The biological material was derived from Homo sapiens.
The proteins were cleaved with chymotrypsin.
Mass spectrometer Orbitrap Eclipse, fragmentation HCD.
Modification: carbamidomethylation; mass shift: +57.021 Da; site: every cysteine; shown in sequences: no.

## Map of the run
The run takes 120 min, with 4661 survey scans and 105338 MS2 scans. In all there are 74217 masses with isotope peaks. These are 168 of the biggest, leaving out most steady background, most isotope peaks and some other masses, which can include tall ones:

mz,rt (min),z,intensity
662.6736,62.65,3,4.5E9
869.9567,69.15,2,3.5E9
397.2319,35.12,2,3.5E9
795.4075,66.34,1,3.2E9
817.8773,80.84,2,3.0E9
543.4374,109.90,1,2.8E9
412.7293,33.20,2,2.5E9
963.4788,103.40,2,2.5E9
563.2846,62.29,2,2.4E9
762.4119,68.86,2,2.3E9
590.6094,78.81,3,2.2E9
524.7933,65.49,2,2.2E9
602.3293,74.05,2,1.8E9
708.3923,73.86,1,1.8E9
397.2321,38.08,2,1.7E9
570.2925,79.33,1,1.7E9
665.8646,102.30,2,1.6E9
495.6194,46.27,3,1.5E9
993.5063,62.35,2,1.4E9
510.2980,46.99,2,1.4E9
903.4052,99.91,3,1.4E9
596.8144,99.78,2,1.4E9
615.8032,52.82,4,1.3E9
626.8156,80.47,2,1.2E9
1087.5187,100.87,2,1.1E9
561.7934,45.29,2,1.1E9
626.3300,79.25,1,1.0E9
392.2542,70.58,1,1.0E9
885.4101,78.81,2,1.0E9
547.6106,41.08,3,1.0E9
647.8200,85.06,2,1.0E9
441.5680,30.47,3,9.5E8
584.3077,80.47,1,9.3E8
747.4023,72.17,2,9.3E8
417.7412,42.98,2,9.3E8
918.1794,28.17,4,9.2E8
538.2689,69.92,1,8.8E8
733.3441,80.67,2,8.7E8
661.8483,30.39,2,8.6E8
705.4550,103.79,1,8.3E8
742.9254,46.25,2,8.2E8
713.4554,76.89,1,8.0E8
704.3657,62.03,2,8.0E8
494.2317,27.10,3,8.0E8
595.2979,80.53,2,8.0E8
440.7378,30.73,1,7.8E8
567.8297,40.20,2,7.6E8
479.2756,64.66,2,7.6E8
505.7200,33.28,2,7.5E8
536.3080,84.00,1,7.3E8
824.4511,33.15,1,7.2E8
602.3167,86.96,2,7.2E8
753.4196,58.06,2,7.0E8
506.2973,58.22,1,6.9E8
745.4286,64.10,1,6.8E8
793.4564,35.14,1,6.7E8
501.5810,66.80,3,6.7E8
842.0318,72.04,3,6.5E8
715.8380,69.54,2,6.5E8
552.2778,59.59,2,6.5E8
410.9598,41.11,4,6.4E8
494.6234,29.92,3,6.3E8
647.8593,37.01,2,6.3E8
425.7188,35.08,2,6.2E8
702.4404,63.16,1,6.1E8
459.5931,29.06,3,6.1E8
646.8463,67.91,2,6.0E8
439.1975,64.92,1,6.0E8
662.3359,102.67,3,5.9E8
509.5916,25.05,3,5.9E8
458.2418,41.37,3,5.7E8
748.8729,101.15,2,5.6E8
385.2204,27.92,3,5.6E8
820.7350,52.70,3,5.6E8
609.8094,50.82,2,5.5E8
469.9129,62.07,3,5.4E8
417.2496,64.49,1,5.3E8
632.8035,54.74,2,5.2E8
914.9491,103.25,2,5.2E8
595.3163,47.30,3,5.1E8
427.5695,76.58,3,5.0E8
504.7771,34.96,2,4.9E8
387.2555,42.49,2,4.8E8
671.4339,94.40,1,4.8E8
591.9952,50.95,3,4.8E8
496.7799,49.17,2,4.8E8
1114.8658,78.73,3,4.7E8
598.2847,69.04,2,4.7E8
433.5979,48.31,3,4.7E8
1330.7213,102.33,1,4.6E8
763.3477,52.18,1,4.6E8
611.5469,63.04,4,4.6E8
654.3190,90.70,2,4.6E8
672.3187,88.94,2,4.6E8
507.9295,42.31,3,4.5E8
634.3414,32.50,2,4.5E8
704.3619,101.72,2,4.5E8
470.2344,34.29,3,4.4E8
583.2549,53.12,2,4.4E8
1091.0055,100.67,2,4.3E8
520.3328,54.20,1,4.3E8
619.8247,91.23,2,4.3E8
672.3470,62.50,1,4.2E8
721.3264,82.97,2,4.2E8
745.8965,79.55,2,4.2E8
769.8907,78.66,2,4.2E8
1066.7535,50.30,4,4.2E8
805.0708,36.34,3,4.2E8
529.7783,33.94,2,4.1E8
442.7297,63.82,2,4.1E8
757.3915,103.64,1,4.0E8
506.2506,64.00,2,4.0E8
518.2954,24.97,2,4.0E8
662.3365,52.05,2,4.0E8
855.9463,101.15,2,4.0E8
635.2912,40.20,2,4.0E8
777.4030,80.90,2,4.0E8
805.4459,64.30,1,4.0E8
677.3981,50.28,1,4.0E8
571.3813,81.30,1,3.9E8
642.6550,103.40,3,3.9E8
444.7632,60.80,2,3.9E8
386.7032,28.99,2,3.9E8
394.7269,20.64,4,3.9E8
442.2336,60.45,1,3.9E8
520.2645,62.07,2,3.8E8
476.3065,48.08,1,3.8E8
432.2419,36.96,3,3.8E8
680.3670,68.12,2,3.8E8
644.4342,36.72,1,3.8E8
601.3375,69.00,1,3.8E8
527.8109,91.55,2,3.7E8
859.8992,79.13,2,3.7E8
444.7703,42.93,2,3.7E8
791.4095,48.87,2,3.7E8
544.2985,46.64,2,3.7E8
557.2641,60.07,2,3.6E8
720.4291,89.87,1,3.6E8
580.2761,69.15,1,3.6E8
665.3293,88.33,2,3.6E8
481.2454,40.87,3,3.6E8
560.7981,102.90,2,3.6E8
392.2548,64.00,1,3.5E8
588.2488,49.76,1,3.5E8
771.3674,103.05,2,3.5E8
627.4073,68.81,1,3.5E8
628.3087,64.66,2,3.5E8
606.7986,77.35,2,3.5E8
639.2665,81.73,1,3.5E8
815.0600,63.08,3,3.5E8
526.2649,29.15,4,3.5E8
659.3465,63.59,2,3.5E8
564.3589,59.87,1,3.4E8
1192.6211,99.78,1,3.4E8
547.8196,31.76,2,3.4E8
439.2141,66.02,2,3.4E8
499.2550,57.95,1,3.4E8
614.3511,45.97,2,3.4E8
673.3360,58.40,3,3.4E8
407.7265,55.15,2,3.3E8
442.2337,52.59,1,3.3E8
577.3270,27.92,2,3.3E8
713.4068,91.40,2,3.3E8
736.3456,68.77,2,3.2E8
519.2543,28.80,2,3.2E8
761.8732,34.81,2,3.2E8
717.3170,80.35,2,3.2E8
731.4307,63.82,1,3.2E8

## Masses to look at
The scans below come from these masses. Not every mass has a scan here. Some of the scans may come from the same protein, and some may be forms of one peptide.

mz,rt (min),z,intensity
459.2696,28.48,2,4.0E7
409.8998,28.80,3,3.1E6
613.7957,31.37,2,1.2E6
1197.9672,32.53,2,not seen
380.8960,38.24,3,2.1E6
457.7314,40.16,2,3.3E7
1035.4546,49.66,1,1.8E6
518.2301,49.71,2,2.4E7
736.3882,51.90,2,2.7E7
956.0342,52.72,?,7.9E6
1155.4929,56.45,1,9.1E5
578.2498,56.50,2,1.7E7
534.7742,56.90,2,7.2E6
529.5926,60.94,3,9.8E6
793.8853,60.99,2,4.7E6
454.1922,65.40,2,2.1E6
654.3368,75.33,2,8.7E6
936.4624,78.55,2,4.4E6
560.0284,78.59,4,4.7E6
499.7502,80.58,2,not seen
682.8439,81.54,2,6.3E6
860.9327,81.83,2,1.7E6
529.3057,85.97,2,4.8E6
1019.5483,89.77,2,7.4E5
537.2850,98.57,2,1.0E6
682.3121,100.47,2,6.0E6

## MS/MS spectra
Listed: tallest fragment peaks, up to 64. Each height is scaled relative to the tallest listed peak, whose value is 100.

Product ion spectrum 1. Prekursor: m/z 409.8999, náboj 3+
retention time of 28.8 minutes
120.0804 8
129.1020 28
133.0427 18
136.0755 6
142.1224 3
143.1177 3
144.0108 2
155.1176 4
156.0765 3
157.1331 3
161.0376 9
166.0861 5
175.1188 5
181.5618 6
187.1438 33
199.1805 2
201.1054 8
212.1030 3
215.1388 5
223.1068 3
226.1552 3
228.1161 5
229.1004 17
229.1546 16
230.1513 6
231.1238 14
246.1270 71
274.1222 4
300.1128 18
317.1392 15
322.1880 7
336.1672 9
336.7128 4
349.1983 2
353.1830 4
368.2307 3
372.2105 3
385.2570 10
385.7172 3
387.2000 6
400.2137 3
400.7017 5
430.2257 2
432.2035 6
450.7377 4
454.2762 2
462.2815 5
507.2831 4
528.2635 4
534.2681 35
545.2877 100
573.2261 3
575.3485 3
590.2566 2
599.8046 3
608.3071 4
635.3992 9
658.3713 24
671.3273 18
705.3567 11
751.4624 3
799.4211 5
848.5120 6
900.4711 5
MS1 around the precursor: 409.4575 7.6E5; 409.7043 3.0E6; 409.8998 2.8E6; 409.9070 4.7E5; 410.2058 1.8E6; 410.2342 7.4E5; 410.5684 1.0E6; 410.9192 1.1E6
Plausible peptides:
1) TLITKHPDRF, probability 0.99
Protein: Peripheral plasma membrane protein CASK (CASK, O14936)
What each peak is: immonium F = 120.0804, y1 = 166.0861, a2 = 187.1438, b2 = 215.1388, y2 = 322.1880, y5++ = 336.1672, y6++ = 400.2137, y7++ = 450.7377, y8++ = 507.2831, y4 = 534.2681, y5 = 671.3273, y6 = 799.4211, y7 = 900.4711

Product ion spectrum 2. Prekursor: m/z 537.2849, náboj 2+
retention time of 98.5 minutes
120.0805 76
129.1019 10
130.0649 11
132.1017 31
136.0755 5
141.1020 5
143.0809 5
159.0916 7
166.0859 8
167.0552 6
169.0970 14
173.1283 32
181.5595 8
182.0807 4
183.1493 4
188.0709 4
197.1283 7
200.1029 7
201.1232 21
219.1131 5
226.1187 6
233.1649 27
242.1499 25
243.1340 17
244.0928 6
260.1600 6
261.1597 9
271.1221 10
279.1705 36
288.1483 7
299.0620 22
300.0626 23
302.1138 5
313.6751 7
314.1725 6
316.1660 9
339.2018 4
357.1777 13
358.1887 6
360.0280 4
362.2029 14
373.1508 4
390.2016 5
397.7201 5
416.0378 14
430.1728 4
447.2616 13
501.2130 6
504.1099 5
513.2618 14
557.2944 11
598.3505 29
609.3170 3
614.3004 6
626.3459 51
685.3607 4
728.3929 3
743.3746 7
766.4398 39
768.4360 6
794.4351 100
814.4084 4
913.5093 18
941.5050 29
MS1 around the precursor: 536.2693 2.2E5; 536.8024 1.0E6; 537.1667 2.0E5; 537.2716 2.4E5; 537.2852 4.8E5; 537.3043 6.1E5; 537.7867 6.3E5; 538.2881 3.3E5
Plausible peptides:
1) TVIQDWAQL, probability 0.90
Protein: tRNA (uracil-5-)-methyltransferase homolog A (TRMT2A, Q8IZ69)
What each peak is: y1 = 132.1017, immonium W = 159.0916, a2 = 173.1283, b2 = 201.1232, y2-H2O = 242.1499, y2-NH3 = 243.1340, y2 = 260.1600, y3-NH3 = 314.1725, b5 = 557.2944, b6 = 743.3746, b7 = 814.4084

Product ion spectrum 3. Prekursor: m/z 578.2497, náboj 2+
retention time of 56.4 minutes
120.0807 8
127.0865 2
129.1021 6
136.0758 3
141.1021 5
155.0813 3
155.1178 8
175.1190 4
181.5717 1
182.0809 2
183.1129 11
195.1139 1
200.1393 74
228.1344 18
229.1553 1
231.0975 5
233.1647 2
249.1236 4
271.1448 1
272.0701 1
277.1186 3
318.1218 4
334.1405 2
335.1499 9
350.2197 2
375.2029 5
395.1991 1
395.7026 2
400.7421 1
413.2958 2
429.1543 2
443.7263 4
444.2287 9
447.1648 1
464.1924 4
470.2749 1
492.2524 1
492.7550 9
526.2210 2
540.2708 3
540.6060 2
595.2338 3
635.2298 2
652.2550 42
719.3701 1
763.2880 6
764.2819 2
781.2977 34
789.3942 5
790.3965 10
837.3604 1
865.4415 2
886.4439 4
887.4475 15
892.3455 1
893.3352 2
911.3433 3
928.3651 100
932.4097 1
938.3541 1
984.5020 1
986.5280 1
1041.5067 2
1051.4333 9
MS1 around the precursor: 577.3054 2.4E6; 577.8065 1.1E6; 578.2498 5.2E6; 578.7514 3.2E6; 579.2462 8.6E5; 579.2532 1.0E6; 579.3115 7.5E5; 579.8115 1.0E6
Plausible peptides:
1) NIFEGMECR, probability 0.99
Protein: Dihydropyrimidinase-related protein 2 (DPYSL2, Q16555)
What each peak is: immonium F = 120.0807, y1 = 175.1190, a2 = 200.1393, b2 = 228.1344, internal FE-CO = 249.1236, internal FE = 277.1186, y2-NH3 = 318.1218, internal FEG = 334.1405, y2 = 335.1499, b3 = 375.2029, y3-NH3 = 447.1648, y3 = 464.1924, y4 = 595.2338, y5-NH3 = 635.2298, y5 = 652.2550, y6-H2O = 763.2880, y6 = 781.2977, y7-NH3 = 911.3433, y7 = 928.3651

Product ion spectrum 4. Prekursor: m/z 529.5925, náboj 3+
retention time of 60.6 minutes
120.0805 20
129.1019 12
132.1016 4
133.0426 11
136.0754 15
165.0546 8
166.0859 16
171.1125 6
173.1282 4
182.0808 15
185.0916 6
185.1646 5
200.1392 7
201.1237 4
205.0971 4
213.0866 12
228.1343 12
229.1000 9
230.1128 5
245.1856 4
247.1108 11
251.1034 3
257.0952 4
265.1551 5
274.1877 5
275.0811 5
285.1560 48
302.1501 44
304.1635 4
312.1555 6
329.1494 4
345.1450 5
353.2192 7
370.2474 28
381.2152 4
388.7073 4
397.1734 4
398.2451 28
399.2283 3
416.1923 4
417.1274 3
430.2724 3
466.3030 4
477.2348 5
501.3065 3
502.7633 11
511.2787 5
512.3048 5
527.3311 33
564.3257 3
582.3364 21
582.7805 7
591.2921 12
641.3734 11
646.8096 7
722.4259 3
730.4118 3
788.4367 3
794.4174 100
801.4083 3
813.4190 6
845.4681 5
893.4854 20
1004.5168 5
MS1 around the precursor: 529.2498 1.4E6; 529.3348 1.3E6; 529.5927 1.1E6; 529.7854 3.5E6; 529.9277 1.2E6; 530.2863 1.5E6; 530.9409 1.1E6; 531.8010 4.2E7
Plausible peptides:
1) KDRFQLTDCQIY, probability 0.90
Protein: Dihydropyrimidinase-related protein 2 (DPYSL2, Q16555)
What each peak is: immonium F = 120.0805, immonium C(cam) = 133.0426, immonium Y = 136.0754, y1 = 182.0808, b8++ = 502.7633, b9++ = 582.7805, b10++ = 646.8096, b6 = 788.4367, b8 = 1004.5168

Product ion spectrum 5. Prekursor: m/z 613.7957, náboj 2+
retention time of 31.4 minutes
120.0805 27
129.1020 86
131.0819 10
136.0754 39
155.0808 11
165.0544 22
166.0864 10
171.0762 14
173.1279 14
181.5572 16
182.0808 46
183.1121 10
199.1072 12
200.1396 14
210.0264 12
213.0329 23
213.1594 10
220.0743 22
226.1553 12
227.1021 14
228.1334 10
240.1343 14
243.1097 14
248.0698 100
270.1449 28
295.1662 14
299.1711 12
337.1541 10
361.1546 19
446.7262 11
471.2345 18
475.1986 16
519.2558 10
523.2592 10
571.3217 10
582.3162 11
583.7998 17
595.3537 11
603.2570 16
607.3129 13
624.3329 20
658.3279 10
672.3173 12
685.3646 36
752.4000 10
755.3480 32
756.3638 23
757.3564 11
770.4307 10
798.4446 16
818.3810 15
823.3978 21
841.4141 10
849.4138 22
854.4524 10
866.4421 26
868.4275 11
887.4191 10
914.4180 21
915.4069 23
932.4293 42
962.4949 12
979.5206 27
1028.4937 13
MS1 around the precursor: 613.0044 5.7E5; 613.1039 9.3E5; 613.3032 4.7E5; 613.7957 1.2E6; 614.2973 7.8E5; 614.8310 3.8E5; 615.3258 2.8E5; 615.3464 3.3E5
Plausible peptides:
1) SCLNQKSNLY, probability 0.99
Protein: Lymphocyte antigen 6E (LY6E, Q16553)
What each peak is: immonium Y = 136.0754, y1 = 182.0808, internal LN-CO = 200.1396, a2 = 220.0743, internal LN = 228.1334, internal NQ = 243.1097, b2 = 248.0698, y2 = 295.1662, b3 = 361.1546, b4 = 475.1986, b9++ = 523.2592, b5 = 603.2570, y5-NH3 = 607.3129, y5 = 624.3329, y6 = 752.4000, b7 = 818.3810, y7-NH3 = 849.4138, y7 = 866.4421, b8-H2O = 914.4180, b8-NH3 = 915.4069, b8 = 932.4293, y8-NH3 = 962.4949, y8 = 979.5206, b9-NH3 = 1028.4937

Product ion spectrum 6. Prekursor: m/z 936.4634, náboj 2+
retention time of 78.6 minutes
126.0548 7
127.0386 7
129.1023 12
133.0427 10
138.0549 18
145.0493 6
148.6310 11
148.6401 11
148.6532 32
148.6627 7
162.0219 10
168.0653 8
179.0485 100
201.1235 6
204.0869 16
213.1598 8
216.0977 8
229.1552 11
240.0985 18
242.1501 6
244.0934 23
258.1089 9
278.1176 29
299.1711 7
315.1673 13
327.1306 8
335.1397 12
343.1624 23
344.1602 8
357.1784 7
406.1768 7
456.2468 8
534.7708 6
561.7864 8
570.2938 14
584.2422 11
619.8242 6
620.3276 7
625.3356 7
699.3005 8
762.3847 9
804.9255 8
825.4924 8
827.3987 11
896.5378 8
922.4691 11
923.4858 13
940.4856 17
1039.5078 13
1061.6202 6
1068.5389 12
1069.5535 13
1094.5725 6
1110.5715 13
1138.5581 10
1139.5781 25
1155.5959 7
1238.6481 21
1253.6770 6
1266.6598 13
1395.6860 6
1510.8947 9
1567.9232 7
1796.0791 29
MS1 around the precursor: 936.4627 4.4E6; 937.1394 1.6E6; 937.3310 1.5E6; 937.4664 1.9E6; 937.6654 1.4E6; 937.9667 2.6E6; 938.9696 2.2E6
Plausible peptides:
1) LSDGPNDKIQAVIDAGVC, probability 0.99
Protein: Importin subunit alpha-5 (KPNA1, P52294)
What each peak is: immonium C(cam) = 133.0427, y1 = 179.0485, b2 = 201.1235, internal DAG = 244.0934, y2 = 278.1176, internal QAV = 299.1711, internal PND = 327.1306, y3 = 335.1397, internal DAGV = 343.1624, internal IDAG = 357.1784, y4 = 406.1768, b10++ = 534.7708, b11-NH3++ = 561.7864, b11++ = 570.2938, b12++ = 619.8242, b12++ iso1 = 620.3276, b7 = 699.3005, b8 = 827.3987, b9-H2O = 922.4691, b9 = 940.4856, b10 = 1068.5389, b11 = 1139.5781, b12 = 1238.6481

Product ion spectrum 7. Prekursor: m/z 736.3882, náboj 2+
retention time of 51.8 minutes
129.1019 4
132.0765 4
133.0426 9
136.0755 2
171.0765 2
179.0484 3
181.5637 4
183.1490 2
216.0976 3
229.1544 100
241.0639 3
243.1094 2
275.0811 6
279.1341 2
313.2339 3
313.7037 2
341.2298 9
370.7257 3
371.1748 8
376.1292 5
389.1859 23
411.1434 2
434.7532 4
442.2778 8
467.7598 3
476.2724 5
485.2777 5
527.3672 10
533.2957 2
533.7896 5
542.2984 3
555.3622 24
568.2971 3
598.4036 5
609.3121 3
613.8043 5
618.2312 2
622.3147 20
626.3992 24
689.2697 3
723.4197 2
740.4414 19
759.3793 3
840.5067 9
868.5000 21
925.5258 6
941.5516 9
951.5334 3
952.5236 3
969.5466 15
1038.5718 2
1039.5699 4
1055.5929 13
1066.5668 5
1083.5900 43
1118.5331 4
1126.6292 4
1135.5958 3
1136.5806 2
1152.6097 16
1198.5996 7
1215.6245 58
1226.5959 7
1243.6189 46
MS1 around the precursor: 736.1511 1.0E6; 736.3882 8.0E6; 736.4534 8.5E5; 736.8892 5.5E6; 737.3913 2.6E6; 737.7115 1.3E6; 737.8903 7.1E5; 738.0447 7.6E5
Plausible peptides:
1) RAITIANQTNCPL, probability 0.99
Protein: Dihydropyrimidinase-related protein 2 (DPYSL2, Q16555)
What each peak is: immonium C(cam) = 133.0426, internal TN = 216.0976, y2 = 229.1544, internal NQ = 243.1094, internal NC = 275.0811, a3 = 313.2339, b6++ = 313.7037, b3 = 341.2298, b7++ = 370.7257, y3-H2O = 371.1748, internal TNC = 376.1292, y3 = 389.1859, b8++ = 434.7532, b4 = 442.2778, b9-H2O++ = 476.2724, b9++ = 485.2777, a5 = 527.3672, b10-H2O++ = 533.2957, b10-NH3++ = 533.7896, b10++ = 542.2984, b5 = 555.3622, a6 = 598.4036, b11-NH3++ = 613.8043, b11++ = 622.3147, b6 = 626.3992, b7-NH3 = 723.4197, b7 = 740.4414, a8 = 840.5067, b8 = 868.5000, a9 = 941.5516, b9-H2O = 951.5334, b9-NH3 = 952.5236, b9 = 969.5466, a10 = 1055.5929, b10-NH3 = 1066.5668, b10 = 1083.5900, a11 = 1215.6245, b11-NH3 = 1226.5959, b11 = 1243.6189

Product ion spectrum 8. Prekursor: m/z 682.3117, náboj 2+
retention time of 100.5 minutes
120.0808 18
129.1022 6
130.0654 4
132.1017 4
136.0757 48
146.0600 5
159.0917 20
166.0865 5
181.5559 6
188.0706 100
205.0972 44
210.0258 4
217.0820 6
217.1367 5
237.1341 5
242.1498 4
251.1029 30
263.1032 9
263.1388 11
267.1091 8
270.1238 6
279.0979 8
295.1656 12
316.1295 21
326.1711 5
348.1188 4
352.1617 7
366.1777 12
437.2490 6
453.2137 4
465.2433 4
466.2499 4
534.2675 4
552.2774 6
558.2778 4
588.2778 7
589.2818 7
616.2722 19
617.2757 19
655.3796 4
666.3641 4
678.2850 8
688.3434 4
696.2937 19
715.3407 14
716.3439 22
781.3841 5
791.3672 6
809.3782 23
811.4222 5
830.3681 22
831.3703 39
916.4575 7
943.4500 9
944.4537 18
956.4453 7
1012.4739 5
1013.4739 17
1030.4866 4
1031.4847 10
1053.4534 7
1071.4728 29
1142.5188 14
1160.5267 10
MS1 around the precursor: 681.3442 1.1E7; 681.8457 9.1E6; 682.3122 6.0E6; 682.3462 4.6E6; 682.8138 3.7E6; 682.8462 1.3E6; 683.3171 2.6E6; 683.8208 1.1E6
Plausible peptides:
1) DYSLHVDISEW, probability 0.99
Protein: Dihydropyrimidinase-related protein 2 (DPYSL2, Q16555)
What each peak is: immonium Y = 136.0757, immonium W = 159.0917, y1 = 205.0972, a2 = 251.1029, b2 = 279.0979, y2-H2O = 316.1295, b3-H2O = 348.1188, internal HVD = 352.1617, internal SLHV = 437.2490, internal LHVD = 465.2433, a5 = 588.2778, b5 = 616.2722, b6 = 715.3407, b7 = 830.3681, b8 = 943.4500, b9-H2O = 1012.4739, b9 = 1030.4866

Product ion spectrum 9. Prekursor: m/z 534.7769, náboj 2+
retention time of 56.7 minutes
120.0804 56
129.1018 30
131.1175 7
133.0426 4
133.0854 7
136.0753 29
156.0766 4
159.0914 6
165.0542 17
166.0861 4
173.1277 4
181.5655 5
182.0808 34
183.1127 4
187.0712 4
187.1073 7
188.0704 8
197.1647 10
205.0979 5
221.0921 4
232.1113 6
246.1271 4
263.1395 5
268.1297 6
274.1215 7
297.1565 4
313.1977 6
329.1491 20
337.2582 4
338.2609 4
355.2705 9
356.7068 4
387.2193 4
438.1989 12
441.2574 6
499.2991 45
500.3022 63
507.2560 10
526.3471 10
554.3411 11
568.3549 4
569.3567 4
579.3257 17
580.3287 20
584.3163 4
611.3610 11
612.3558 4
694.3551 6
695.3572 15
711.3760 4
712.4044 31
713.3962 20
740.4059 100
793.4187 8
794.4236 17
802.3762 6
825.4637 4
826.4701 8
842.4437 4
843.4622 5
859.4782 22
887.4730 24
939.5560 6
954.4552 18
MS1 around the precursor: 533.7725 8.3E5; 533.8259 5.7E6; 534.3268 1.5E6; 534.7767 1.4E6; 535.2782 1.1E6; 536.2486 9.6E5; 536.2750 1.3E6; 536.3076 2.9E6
Plausible peptides:
1) GVRQIGEFY, probability 0.99
Protein: Long-chain fatty acid transport protein 1 (SLC27A1, Q6PCB7)
What each peak is: immonium F = 120.0804, a2 = 129.1018, immonium Y = 136.0753, y1 = 182.0808, b3 = 313.1977, y2 = 329.1491, b4 = 441.2574, a5 = 526.3471, b5 = 554.3411, b6 = 611.3610, a7 = 712.4044, b7 = 740.4059, a8 = 859.4782, b8 = 887.4730

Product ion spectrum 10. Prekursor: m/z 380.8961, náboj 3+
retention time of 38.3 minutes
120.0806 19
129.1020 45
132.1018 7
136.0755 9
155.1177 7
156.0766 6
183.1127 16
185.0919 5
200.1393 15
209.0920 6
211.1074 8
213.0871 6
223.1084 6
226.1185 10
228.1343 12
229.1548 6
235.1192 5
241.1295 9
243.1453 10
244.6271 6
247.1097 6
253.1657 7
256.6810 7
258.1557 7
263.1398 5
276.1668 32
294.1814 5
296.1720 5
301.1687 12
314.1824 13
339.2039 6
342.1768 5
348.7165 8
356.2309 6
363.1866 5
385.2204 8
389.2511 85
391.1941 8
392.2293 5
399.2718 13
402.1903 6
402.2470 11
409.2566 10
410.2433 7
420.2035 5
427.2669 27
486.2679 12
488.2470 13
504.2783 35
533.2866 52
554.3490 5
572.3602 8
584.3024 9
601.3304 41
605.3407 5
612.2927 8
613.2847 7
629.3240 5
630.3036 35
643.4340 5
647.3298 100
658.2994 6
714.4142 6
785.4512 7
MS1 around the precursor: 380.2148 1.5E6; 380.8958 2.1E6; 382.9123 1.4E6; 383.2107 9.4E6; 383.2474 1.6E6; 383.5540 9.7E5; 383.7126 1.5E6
Plausible peptides:
1) LNKAIPDTRL, probability 0.99
Protein: PRKCA-binding protein (PICK1, Q9NRD5)
What each peak is: y1 = 132.1018, a2 = 200.1393, b2-NH3 = 211.1074, b2 = 228.1343, y5++ = 301.1687, internal NKA = 314.1824, b3-NH3 = 339.2039, b3 = 356.2309, y3 = 389.2511, a4 = 399.2718, b4-H2O = 409.2566, b4-NH3 = 410.2433, b4 = 427.2669, y4-H2O = 486.2679, y4 = 504.2783, y5-NH3 = 584.3024, y5 = 601.3304, y6 = 714.4142, y7 = 785.4512

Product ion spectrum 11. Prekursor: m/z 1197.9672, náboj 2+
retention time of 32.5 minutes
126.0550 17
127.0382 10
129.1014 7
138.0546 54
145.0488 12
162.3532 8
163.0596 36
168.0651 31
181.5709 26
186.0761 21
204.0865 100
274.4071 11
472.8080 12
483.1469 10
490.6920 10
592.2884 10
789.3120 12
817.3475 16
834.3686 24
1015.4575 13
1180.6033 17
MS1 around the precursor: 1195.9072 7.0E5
Plausible peptides: no reliable match

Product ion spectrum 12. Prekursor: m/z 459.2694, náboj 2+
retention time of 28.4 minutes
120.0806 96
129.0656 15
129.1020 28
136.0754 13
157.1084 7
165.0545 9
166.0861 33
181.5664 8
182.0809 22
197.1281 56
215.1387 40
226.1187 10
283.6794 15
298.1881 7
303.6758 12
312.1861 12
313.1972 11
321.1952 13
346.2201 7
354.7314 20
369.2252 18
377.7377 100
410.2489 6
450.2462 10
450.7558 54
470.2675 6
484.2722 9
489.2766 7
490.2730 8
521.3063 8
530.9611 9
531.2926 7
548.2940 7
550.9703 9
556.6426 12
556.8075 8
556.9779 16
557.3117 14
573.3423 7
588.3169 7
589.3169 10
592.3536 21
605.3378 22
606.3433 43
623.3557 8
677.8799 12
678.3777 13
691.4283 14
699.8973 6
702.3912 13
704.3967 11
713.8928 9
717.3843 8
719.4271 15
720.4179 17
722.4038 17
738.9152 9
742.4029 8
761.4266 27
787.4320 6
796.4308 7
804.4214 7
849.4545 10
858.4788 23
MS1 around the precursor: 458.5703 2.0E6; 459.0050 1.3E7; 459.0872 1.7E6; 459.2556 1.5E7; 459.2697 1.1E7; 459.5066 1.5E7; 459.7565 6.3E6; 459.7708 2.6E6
Plausible peptides:
1) RGVPRGLY, probability 0.99
Protein: Dihydropyrimidinase-related protein 2 (DPYSL2, Q16555)
What each peak is: immonium Y = 136.0754, y1 = 182.0809, b5++ = 283.6794, b6-NH3++ = 303.6758, b6++ = 312.1861, b3 = 313.1972, b4 = 410.2489, prec-NH3++ = 450.7558, y4-H2O = 490.2730, y5-NH3 = 588.3169, y5 = 605.3378, b6-NH3 = 606.3433, y6 = 704.3967, b7-NH3 = 719.4271, y7 = 761.4266

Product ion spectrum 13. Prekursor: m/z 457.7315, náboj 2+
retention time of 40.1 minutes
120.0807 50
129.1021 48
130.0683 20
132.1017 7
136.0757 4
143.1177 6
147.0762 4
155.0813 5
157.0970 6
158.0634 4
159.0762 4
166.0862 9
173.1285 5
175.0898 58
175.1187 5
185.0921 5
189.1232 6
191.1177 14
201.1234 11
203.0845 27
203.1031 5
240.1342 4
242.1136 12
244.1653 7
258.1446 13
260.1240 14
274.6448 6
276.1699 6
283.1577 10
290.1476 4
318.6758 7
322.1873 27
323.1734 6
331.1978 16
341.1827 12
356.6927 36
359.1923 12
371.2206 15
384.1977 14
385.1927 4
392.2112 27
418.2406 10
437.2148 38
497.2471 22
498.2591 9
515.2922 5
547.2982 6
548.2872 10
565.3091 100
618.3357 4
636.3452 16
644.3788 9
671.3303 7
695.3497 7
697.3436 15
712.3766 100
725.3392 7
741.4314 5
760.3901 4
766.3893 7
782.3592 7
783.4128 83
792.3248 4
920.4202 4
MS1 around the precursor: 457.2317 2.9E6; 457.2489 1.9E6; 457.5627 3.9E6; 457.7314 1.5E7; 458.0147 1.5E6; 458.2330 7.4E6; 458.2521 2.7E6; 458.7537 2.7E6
Plausible peptides:
1) MAFKDRF, probability 0.99
Protein: Dihydropyrimidinase-related protein 2 (DPYSL2, Q16555)
What each peak is: immonium F = 120.0807, y1 = 166.0862, a2 = 175.0898, b2 = 203.0845, y4-NH3++ = 274.6448, internal FK = 276.1699, y4++ = 283.1577, y2 = 322.1873, y5++ = 356.6927, y6++ = 392.2112, y3 = 437.2148, y4-H2O = 547.2982, y4-NH3 = 548.2872, y4 = 565.3091, y5-NH3 = 695.3497, y5 = 712.3766, y6-NH3 = 766.3893, y6 = 783.4128

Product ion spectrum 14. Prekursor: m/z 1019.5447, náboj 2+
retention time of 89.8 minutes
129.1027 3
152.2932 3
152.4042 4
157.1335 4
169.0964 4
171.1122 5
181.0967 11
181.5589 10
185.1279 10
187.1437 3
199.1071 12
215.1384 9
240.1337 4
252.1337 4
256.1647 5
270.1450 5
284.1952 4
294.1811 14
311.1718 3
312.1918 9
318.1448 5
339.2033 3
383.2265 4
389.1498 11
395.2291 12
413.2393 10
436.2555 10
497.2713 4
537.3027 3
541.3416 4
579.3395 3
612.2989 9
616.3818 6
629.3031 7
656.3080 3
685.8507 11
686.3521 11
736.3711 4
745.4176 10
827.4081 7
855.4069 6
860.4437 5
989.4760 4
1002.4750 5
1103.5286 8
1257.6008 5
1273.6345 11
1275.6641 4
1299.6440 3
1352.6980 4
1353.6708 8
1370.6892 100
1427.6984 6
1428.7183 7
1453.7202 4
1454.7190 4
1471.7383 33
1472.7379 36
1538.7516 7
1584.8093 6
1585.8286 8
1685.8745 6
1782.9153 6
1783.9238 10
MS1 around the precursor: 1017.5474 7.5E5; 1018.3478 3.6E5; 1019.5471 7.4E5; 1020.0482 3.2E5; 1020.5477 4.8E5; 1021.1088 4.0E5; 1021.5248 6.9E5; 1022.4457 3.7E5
Plausible peptides:
1) IAAPTITPGLNEDESLQRL, probability 0.99
Protein: Peripheral plasma membrane protein CASK (CASK, O14936)
What each peak is: a2 = 157.1335, internal AP = 169.0964, internal GL = 171.1122, internal PT-H2O = 181.0967, b2 = 185.1279, internal TI-CO = 187.1437, internal PT = 199.1071, internal TI = 215.1384, internal AAP = 240.1337, internal APT-H2O = 252.1337, b3 = 256.1647, internal APT = 270.1450, internal PTI-H2O = 294.1811, internal PTI = 312.1918, internal APTI = 383.2265, internal PTIT = 413.2393, b5-H2O = 436.2555, y5 = 616.3818, y12++ = 685.8507, y12++ iso1 = 686.3521, y13++ = 736.3711, y6 = 745.4176, y7 = 860.4437, y9 = 1103.5286, y11 = 1273.6345, b13-H2O = 1275.6641, y12-NH3 = 1353.6708, y12 = 1370.6892, y13-H2O = 1453.7202, y13-NH3 = 1454.7190, y13 = 1471.7383, y13 iso1 = 1472.7379, y14 = 1584.8093, y15 = 1685.8745, y16 = 1782.9153, y16 iso1 = 1783.9238

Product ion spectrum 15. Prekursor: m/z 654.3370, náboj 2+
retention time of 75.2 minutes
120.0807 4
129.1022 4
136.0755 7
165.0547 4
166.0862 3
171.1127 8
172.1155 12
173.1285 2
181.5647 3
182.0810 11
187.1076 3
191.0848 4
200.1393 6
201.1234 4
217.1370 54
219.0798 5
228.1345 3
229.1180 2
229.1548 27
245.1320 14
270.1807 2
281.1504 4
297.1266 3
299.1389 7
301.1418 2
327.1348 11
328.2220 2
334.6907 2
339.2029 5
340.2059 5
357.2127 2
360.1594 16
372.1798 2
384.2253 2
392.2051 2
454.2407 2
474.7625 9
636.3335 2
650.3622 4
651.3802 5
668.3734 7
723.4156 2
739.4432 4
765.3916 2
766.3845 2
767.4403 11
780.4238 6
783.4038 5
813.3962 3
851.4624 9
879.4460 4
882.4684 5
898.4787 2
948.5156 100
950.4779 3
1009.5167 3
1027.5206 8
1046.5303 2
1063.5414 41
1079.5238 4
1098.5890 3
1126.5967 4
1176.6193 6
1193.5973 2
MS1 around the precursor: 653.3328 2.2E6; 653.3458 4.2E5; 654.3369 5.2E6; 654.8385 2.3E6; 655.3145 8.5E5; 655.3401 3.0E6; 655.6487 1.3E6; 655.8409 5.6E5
Plausible peptides:
1) MLDPAERITVY, probability 0.99
Protein: Peripheral plasma membrane protein CASK (CASK, O14936)
What each peak is: immonium Y = 136.0755, internal TV-CO = 173.1285, y1 = 182.0810, internal TV = 201.1234, a2 = 217.1370, internal LD = 229.1180, b2 = 245.1320, y2 = 281.1504, b3 = 360.1594, internal PAER = 454.2407, y8++ = 474.7625, y5 = 651.3802, internal PAERIT = 668.3734, y6 = 780.4238, b7 = 813.3962, y7 = 851.4624, y8 = 948.5156, b9-H2O = 1009.5167, b9 = 1027.5206, y9-NH3 = 1046.5303, y9 = 1063.5414, b10 = 1126.5967, y10 = 1176.6193

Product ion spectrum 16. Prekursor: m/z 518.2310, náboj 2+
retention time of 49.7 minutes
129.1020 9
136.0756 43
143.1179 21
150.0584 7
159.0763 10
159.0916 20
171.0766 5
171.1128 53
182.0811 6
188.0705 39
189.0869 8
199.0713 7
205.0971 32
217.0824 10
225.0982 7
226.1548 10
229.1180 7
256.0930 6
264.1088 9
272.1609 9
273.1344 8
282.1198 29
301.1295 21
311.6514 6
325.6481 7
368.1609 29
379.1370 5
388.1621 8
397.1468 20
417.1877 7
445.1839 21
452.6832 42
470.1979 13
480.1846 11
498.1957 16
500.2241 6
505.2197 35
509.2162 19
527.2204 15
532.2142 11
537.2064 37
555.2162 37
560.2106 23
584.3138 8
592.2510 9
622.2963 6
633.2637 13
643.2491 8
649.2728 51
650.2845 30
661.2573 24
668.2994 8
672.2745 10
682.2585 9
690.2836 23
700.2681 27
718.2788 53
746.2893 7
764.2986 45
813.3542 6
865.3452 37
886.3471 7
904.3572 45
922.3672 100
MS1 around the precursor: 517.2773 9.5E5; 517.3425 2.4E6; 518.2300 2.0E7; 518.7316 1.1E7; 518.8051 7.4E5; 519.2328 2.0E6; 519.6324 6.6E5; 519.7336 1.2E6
Plausible peptides:
1) LGTDGSHYW, probability 0.99
Protein: Dihydropyrimidinase-related protein 2 (DPYSL2, Q16555) (or a close relative)
What each peak is: immonium Y = 136.0756, a2 = 143.1179, internal GT = 159.0763, immonium W = 159.0916, b2 = 171.1128, internal TD-CO = 189.0869, internal TD-H2O = 199.0713, y1 = 205.0971, internal TD = 217.0824, internal SH = 225.0982, internal GSH-H2O = 264.1088, b3 = 272.1609, internal HY-CO = 273.1344, internal GSH = 282.1198, internal HY = 301.1295, b7-H2O++ = 325.6481, y2 = 368.1609, internal SHY = 388.1621, internal DGSH = 397.1468, internal GSHY = 445.1839, y8-H2O++ = 452.6832, y3 = 505.2197, y4 = 592.2510, y5 = 649.2728, b7-H2O = 650.2845, b7 = 668.2994, y6-H2O = 746.2893, y6 = 764.2986, b8-H2O = 813.3542, y7 = 865.3452, y8-H2O = 904.3572, y8 = 922.3672

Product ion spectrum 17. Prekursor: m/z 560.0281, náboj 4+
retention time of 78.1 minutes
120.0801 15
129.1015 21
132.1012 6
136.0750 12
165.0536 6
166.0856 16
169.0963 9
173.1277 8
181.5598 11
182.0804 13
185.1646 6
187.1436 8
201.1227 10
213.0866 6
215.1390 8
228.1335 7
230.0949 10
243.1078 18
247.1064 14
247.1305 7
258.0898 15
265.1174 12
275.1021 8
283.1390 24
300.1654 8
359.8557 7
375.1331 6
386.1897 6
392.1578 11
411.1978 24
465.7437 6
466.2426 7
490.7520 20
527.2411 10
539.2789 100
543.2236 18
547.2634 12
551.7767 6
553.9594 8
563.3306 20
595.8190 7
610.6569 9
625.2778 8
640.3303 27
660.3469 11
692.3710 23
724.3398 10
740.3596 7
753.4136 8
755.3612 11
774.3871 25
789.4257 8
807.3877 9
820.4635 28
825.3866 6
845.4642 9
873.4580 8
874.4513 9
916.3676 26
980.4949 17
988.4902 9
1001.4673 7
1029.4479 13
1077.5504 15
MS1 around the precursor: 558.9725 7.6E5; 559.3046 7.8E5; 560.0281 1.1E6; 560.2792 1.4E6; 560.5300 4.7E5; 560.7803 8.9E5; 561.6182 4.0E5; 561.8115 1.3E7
Plausible peptides:
1) EYDPAKDDLIPCKEAGIRF, probability 0.90
Protein: Peripheral plasma membrane protein CASK (CASK, O14936)
What each peak is: immonium F = 120.0801, immonium Y = 136.0750, y1 = 166.0856, internal PA = 169.0963, internal DP = 213.0866, internal PC-CO = 230.0949, internal PC = 258.0898, a2 = 265.1174, b2-H2O = 275.1021, y9+++ = 359.8557, y8++ = 490.7520, internal PAKDD = 527.2411, y9++ = 539.2789, y5 = 563.3306, y10++ = 595.8190, y16+++ = 610.6569, internal PAKDDL = 640.3303, y6 = 692.3710, y7 = 820.4635, b8-H2O = 916.3676, y8 = 980.4949, b9-H2O = 1029.4479, y9 = 1077.5504

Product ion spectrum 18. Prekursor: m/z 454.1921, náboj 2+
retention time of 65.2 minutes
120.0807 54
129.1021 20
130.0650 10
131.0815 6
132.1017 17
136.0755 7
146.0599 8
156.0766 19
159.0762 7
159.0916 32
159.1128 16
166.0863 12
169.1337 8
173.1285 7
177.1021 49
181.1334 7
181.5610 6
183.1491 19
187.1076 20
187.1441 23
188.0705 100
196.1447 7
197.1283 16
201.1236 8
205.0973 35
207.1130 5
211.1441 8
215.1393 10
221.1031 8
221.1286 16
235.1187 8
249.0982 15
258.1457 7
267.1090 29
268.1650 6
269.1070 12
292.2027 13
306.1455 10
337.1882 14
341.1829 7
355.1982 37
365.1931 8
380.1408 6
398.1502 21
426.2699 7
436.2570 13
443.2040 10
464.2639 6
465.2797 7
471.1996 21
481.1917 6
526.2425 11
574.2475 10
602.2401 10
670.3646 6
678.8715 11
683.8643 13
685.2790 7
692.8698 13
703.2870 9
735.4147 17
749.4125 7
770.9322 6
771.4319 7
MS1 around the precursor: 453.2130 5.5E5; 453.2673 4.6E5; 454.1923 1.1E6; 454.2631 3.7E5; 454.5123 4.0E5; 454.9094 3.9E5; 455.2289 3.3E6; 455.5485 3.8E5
Plausible peptides:
1) GFEHMTW, probability 0.99
Protein: Ankyrin repeat domain-containing protein 13D (ANKRD13D, Q6ZTN6)
What each peak is: immonium F = 120.0807, immonium W = 159.0916, a2 = 177.1021, b2 = 205.0973, y2 = 306.1455, internal EHM-H2O = 380.1408, internal EHM = 398.1502, a4 = 443.2040, b4 = 471.1996, y4 = 574.2475, b5 = 602.2401, b6-H2O = 685.2790, b6 = 703.2870

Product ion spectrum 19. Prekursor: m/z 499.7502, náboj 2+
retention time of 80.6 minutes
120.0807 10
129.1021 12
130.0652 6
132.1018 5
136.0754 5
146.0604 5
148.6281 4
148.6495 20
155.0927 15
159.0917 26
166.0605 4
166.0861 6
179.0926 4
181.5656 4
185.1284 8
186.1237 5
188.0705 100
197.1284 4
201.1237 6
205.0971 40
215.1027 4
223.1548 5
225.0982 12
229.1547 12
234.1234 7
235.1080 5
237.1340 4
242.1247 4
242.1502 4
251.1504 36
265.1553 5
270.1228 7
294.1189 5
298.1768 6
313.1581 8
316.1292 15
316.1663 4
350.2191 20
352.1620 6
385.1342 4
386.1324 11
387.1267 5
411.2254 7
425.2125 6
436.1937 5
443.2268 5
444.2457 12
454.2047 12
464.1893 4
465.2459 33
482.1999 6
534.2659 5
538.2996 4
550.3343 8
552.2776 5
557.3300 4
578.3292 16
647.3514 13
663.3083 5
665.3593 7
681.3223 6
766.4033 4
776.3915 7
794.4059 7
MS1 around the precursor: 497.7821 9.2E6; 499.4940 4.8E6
Relative to scan 8, this peptide measures about 365.12 Da lighter. Shared peaks include that scan's y1. Moved by the same mass: scan 8's b5 to 251.1504 (b2 here), b6 to 350.2191 (b3 here), b7 to 465.2459 (b4 here), b8 to 578.3292 (b5 here), b9 to 665.3593 (b6 here).
Plausible peptides:
1) LHVDISEW, probability 0.99
Protein: Dihydropyrimidinase-related protein 2 (DPYSL2, Q16555)
What each peak is: immonium W = 159.0917, y1 = 205.0971, a2 = 223.1548, b2 = 251.1504, y2-H2O = 316.1292, b3 = 350.2191, internal HVD = 352.1620, b4 = 465.2459, a5 = 550.3343, b5 = 578.3292, b6-H2O = 647.3514, b6 = 665.3593, b7-H2O = 776.3915, b7 = 794.4059

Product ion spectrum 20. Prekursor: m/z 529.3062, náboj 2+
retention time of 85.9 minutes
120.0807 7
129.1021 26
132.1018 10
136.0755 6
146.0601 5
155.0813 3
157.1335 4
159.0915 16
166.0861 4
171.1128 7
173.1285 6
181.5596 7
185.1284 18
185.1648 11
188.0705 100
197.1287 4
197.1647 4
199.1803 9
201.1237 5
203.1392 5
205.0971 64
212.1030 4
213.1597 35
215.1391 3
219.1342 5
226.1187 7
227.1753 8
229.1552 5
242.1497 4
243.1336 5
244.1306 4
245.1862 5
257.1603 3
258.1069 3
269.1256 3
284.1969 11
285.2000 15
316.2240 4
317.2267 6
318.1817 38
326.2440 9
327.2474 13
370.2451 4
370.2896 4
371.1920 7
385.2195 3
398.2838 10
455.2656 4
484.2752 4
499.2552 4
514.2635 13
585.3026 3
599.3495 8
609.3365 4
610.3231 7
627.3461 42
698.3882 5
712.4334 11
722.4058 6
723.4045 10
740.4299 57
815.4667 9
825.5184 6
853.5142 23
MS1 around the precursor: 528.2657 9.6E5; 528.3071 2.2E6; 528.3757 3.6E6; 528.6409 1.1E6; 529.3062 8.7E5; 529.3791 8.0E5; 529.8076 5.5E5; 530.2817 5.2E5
Plausible peptides:
1) KQQEIILW, probability 0.99
Protein: Vacuolar protein sorting-associated protein 26A (VPS26A, O75436)
What each peak is: immonium W = 159.0915, y1 = 205.0971, b2 = 257.1603, y2 = 318.1817, internal QEI = 371.1920, b3 = 385.2195, internal QEII = 484.2752, b4 = 514.2635, a5 = 599.3495, b5-H2O = 609.3365, b5-NH3 = 610.3231, b5 = 627.3461, a6 = 712.4334, b6-NH3 = 723.4045, b6 = 740.4299, a7 = 825.5184, b7 = 853.5142

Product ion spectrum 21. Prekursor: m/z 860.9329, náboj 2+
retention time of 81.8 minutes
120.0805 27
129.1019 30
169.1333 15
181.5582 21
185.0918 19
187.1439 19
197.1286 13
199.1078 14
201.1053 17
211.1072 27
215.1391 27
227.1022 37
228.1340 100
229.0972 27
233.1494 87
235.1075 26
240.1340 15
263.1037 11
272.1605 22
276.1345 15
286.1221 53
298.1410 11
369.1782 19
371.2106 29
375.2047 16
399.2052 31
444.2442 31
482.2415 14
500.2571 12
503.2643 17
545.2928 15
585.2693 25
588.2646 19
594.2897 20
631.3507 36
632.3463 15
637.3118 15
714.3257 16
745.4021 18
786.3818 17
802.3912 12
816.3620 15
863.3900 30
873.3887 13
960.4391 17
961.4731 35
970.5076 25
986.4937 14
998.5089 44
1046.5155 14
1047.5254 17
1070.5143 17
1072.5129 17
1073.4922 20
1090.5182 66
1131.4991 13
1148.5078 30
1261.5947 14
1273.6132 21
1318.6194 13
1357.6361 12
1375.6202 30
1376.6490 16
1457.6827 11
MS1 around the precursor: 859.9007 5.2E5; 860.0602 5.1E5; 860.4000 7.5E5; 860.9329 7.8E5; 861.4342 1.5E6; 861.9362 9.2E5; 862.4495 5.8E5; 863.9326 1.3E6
Plausible peptides:
1) VQFQKNTDEPMGITL, probability 0.99
Protein: Peripheral plasma membrane protein CASK (CASK, O14936)
What each peak is: immonium F = 120.0805, b2-NH3 = 211.1072, y2-H2O = 215.1391, b2 = 228.1340, y2 = 233.1494, internal GIT = 272.1605, internal PMG = 286.1221, b3 = 375.2047, internal PMGI = 399.2052, internal PMGIT = 500.2571, b4 = 503.2643, b10++ = 594.2897, b5 = 631.3507, b6 = 745.4021, b14-H2O++ = 786.3818, y14-H2O++ = 802.3912, b8 = 961.4731, b9-H2O = 1072.5129, b9-NH3 = 1073.4922, b9 = 1090.5182, b11 = 1318.6194, b12-H2O = 1357.6361, b12 = 1375.6202

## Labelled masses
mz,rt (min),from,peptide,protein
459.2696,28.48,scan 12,RGVPRGLY,DPYSL2
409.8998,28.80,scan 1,TLITKHPDRF,CASK
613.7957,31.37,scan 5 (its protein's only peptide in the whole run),SCLNQKSNLY,LY6E (rests on one peptide)
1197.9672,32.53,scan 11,unknown,-
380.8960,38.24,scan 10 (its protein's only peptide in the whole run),LNKAIPDTRL,PICK1 (rests on one peptide)
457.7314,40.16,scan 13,MAFKDRF,DPYSL2
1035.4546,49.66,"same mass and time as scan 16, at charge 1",LGTDGSHYW,DPYSL2 (or a close relative)
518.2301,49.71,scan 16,LGTDGSHYW,DPYSL2 (or a close relative)
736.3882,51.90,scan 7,RAITIANQTNCPL,DPYSL2
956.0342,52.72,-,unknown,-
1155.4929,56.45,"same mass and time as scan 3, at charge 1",NIFEGMECR,DPYSL2
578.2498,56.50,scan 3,NIFEGMECR,DPYSL2
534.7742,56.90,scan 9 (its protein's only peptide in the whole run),GVRQIGEFY,SLC27A1 (rests on one peptide)
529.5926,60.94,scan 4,KDRFQLTDCQIY,DPYSL2
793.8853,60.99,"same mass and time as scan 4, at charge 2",KDRFQLTDCQIY,DPYSL2
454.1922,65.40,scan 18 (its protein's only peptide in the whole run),GFEHMTW,ANKRD13D (rests on one peptide)
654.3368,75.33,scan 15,MLDPAERITVY,CASK
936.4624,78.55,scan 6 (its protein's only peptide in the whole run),LSDGPNDKIQAVIDAGVC,KPNA1 (rests on one peptide)
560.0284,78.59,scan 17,EYDPAKDDLIPCKEAGIRF,CASK
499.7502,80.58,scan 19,LHVDISEW,DPYSL2
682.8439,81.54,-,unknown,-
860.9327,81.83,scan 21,VQFQKNTDEPMGITL,CASK
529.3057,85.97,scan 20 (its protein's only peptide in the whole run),KQQEIILW,VPS26A (rests on one peptide)
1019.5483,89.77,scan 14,IAAPTITPGLNEDESLQRL,CASK
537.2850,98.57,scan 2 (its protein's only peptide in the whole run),TVIQDWAQL,TRMT2A (rests on one peptide)
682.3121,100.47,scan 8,DYSLHVDISEW,DPYSL2

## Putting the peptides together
- Scans 1, 14, 15, 17 and 21: 5 peptides of Peripheral plasma membrane protein CASK (CASK, O14936). These scans cover residues 258-268, 491-505, 622-640, 758-767 and 857-875 of its 926 residues.
- Scans 3, 4, 7, 8, 12, 13, 16 and 19: 8 peptides of Dihydropyrimidinase-related protein 2 (DPYSL2, Q16555). These scans cover residues 134-144, 168-182, 238-250, 283-291, 432-440 and 492-499 of its 572 residues. 1 of the peptides could also come from a close relative.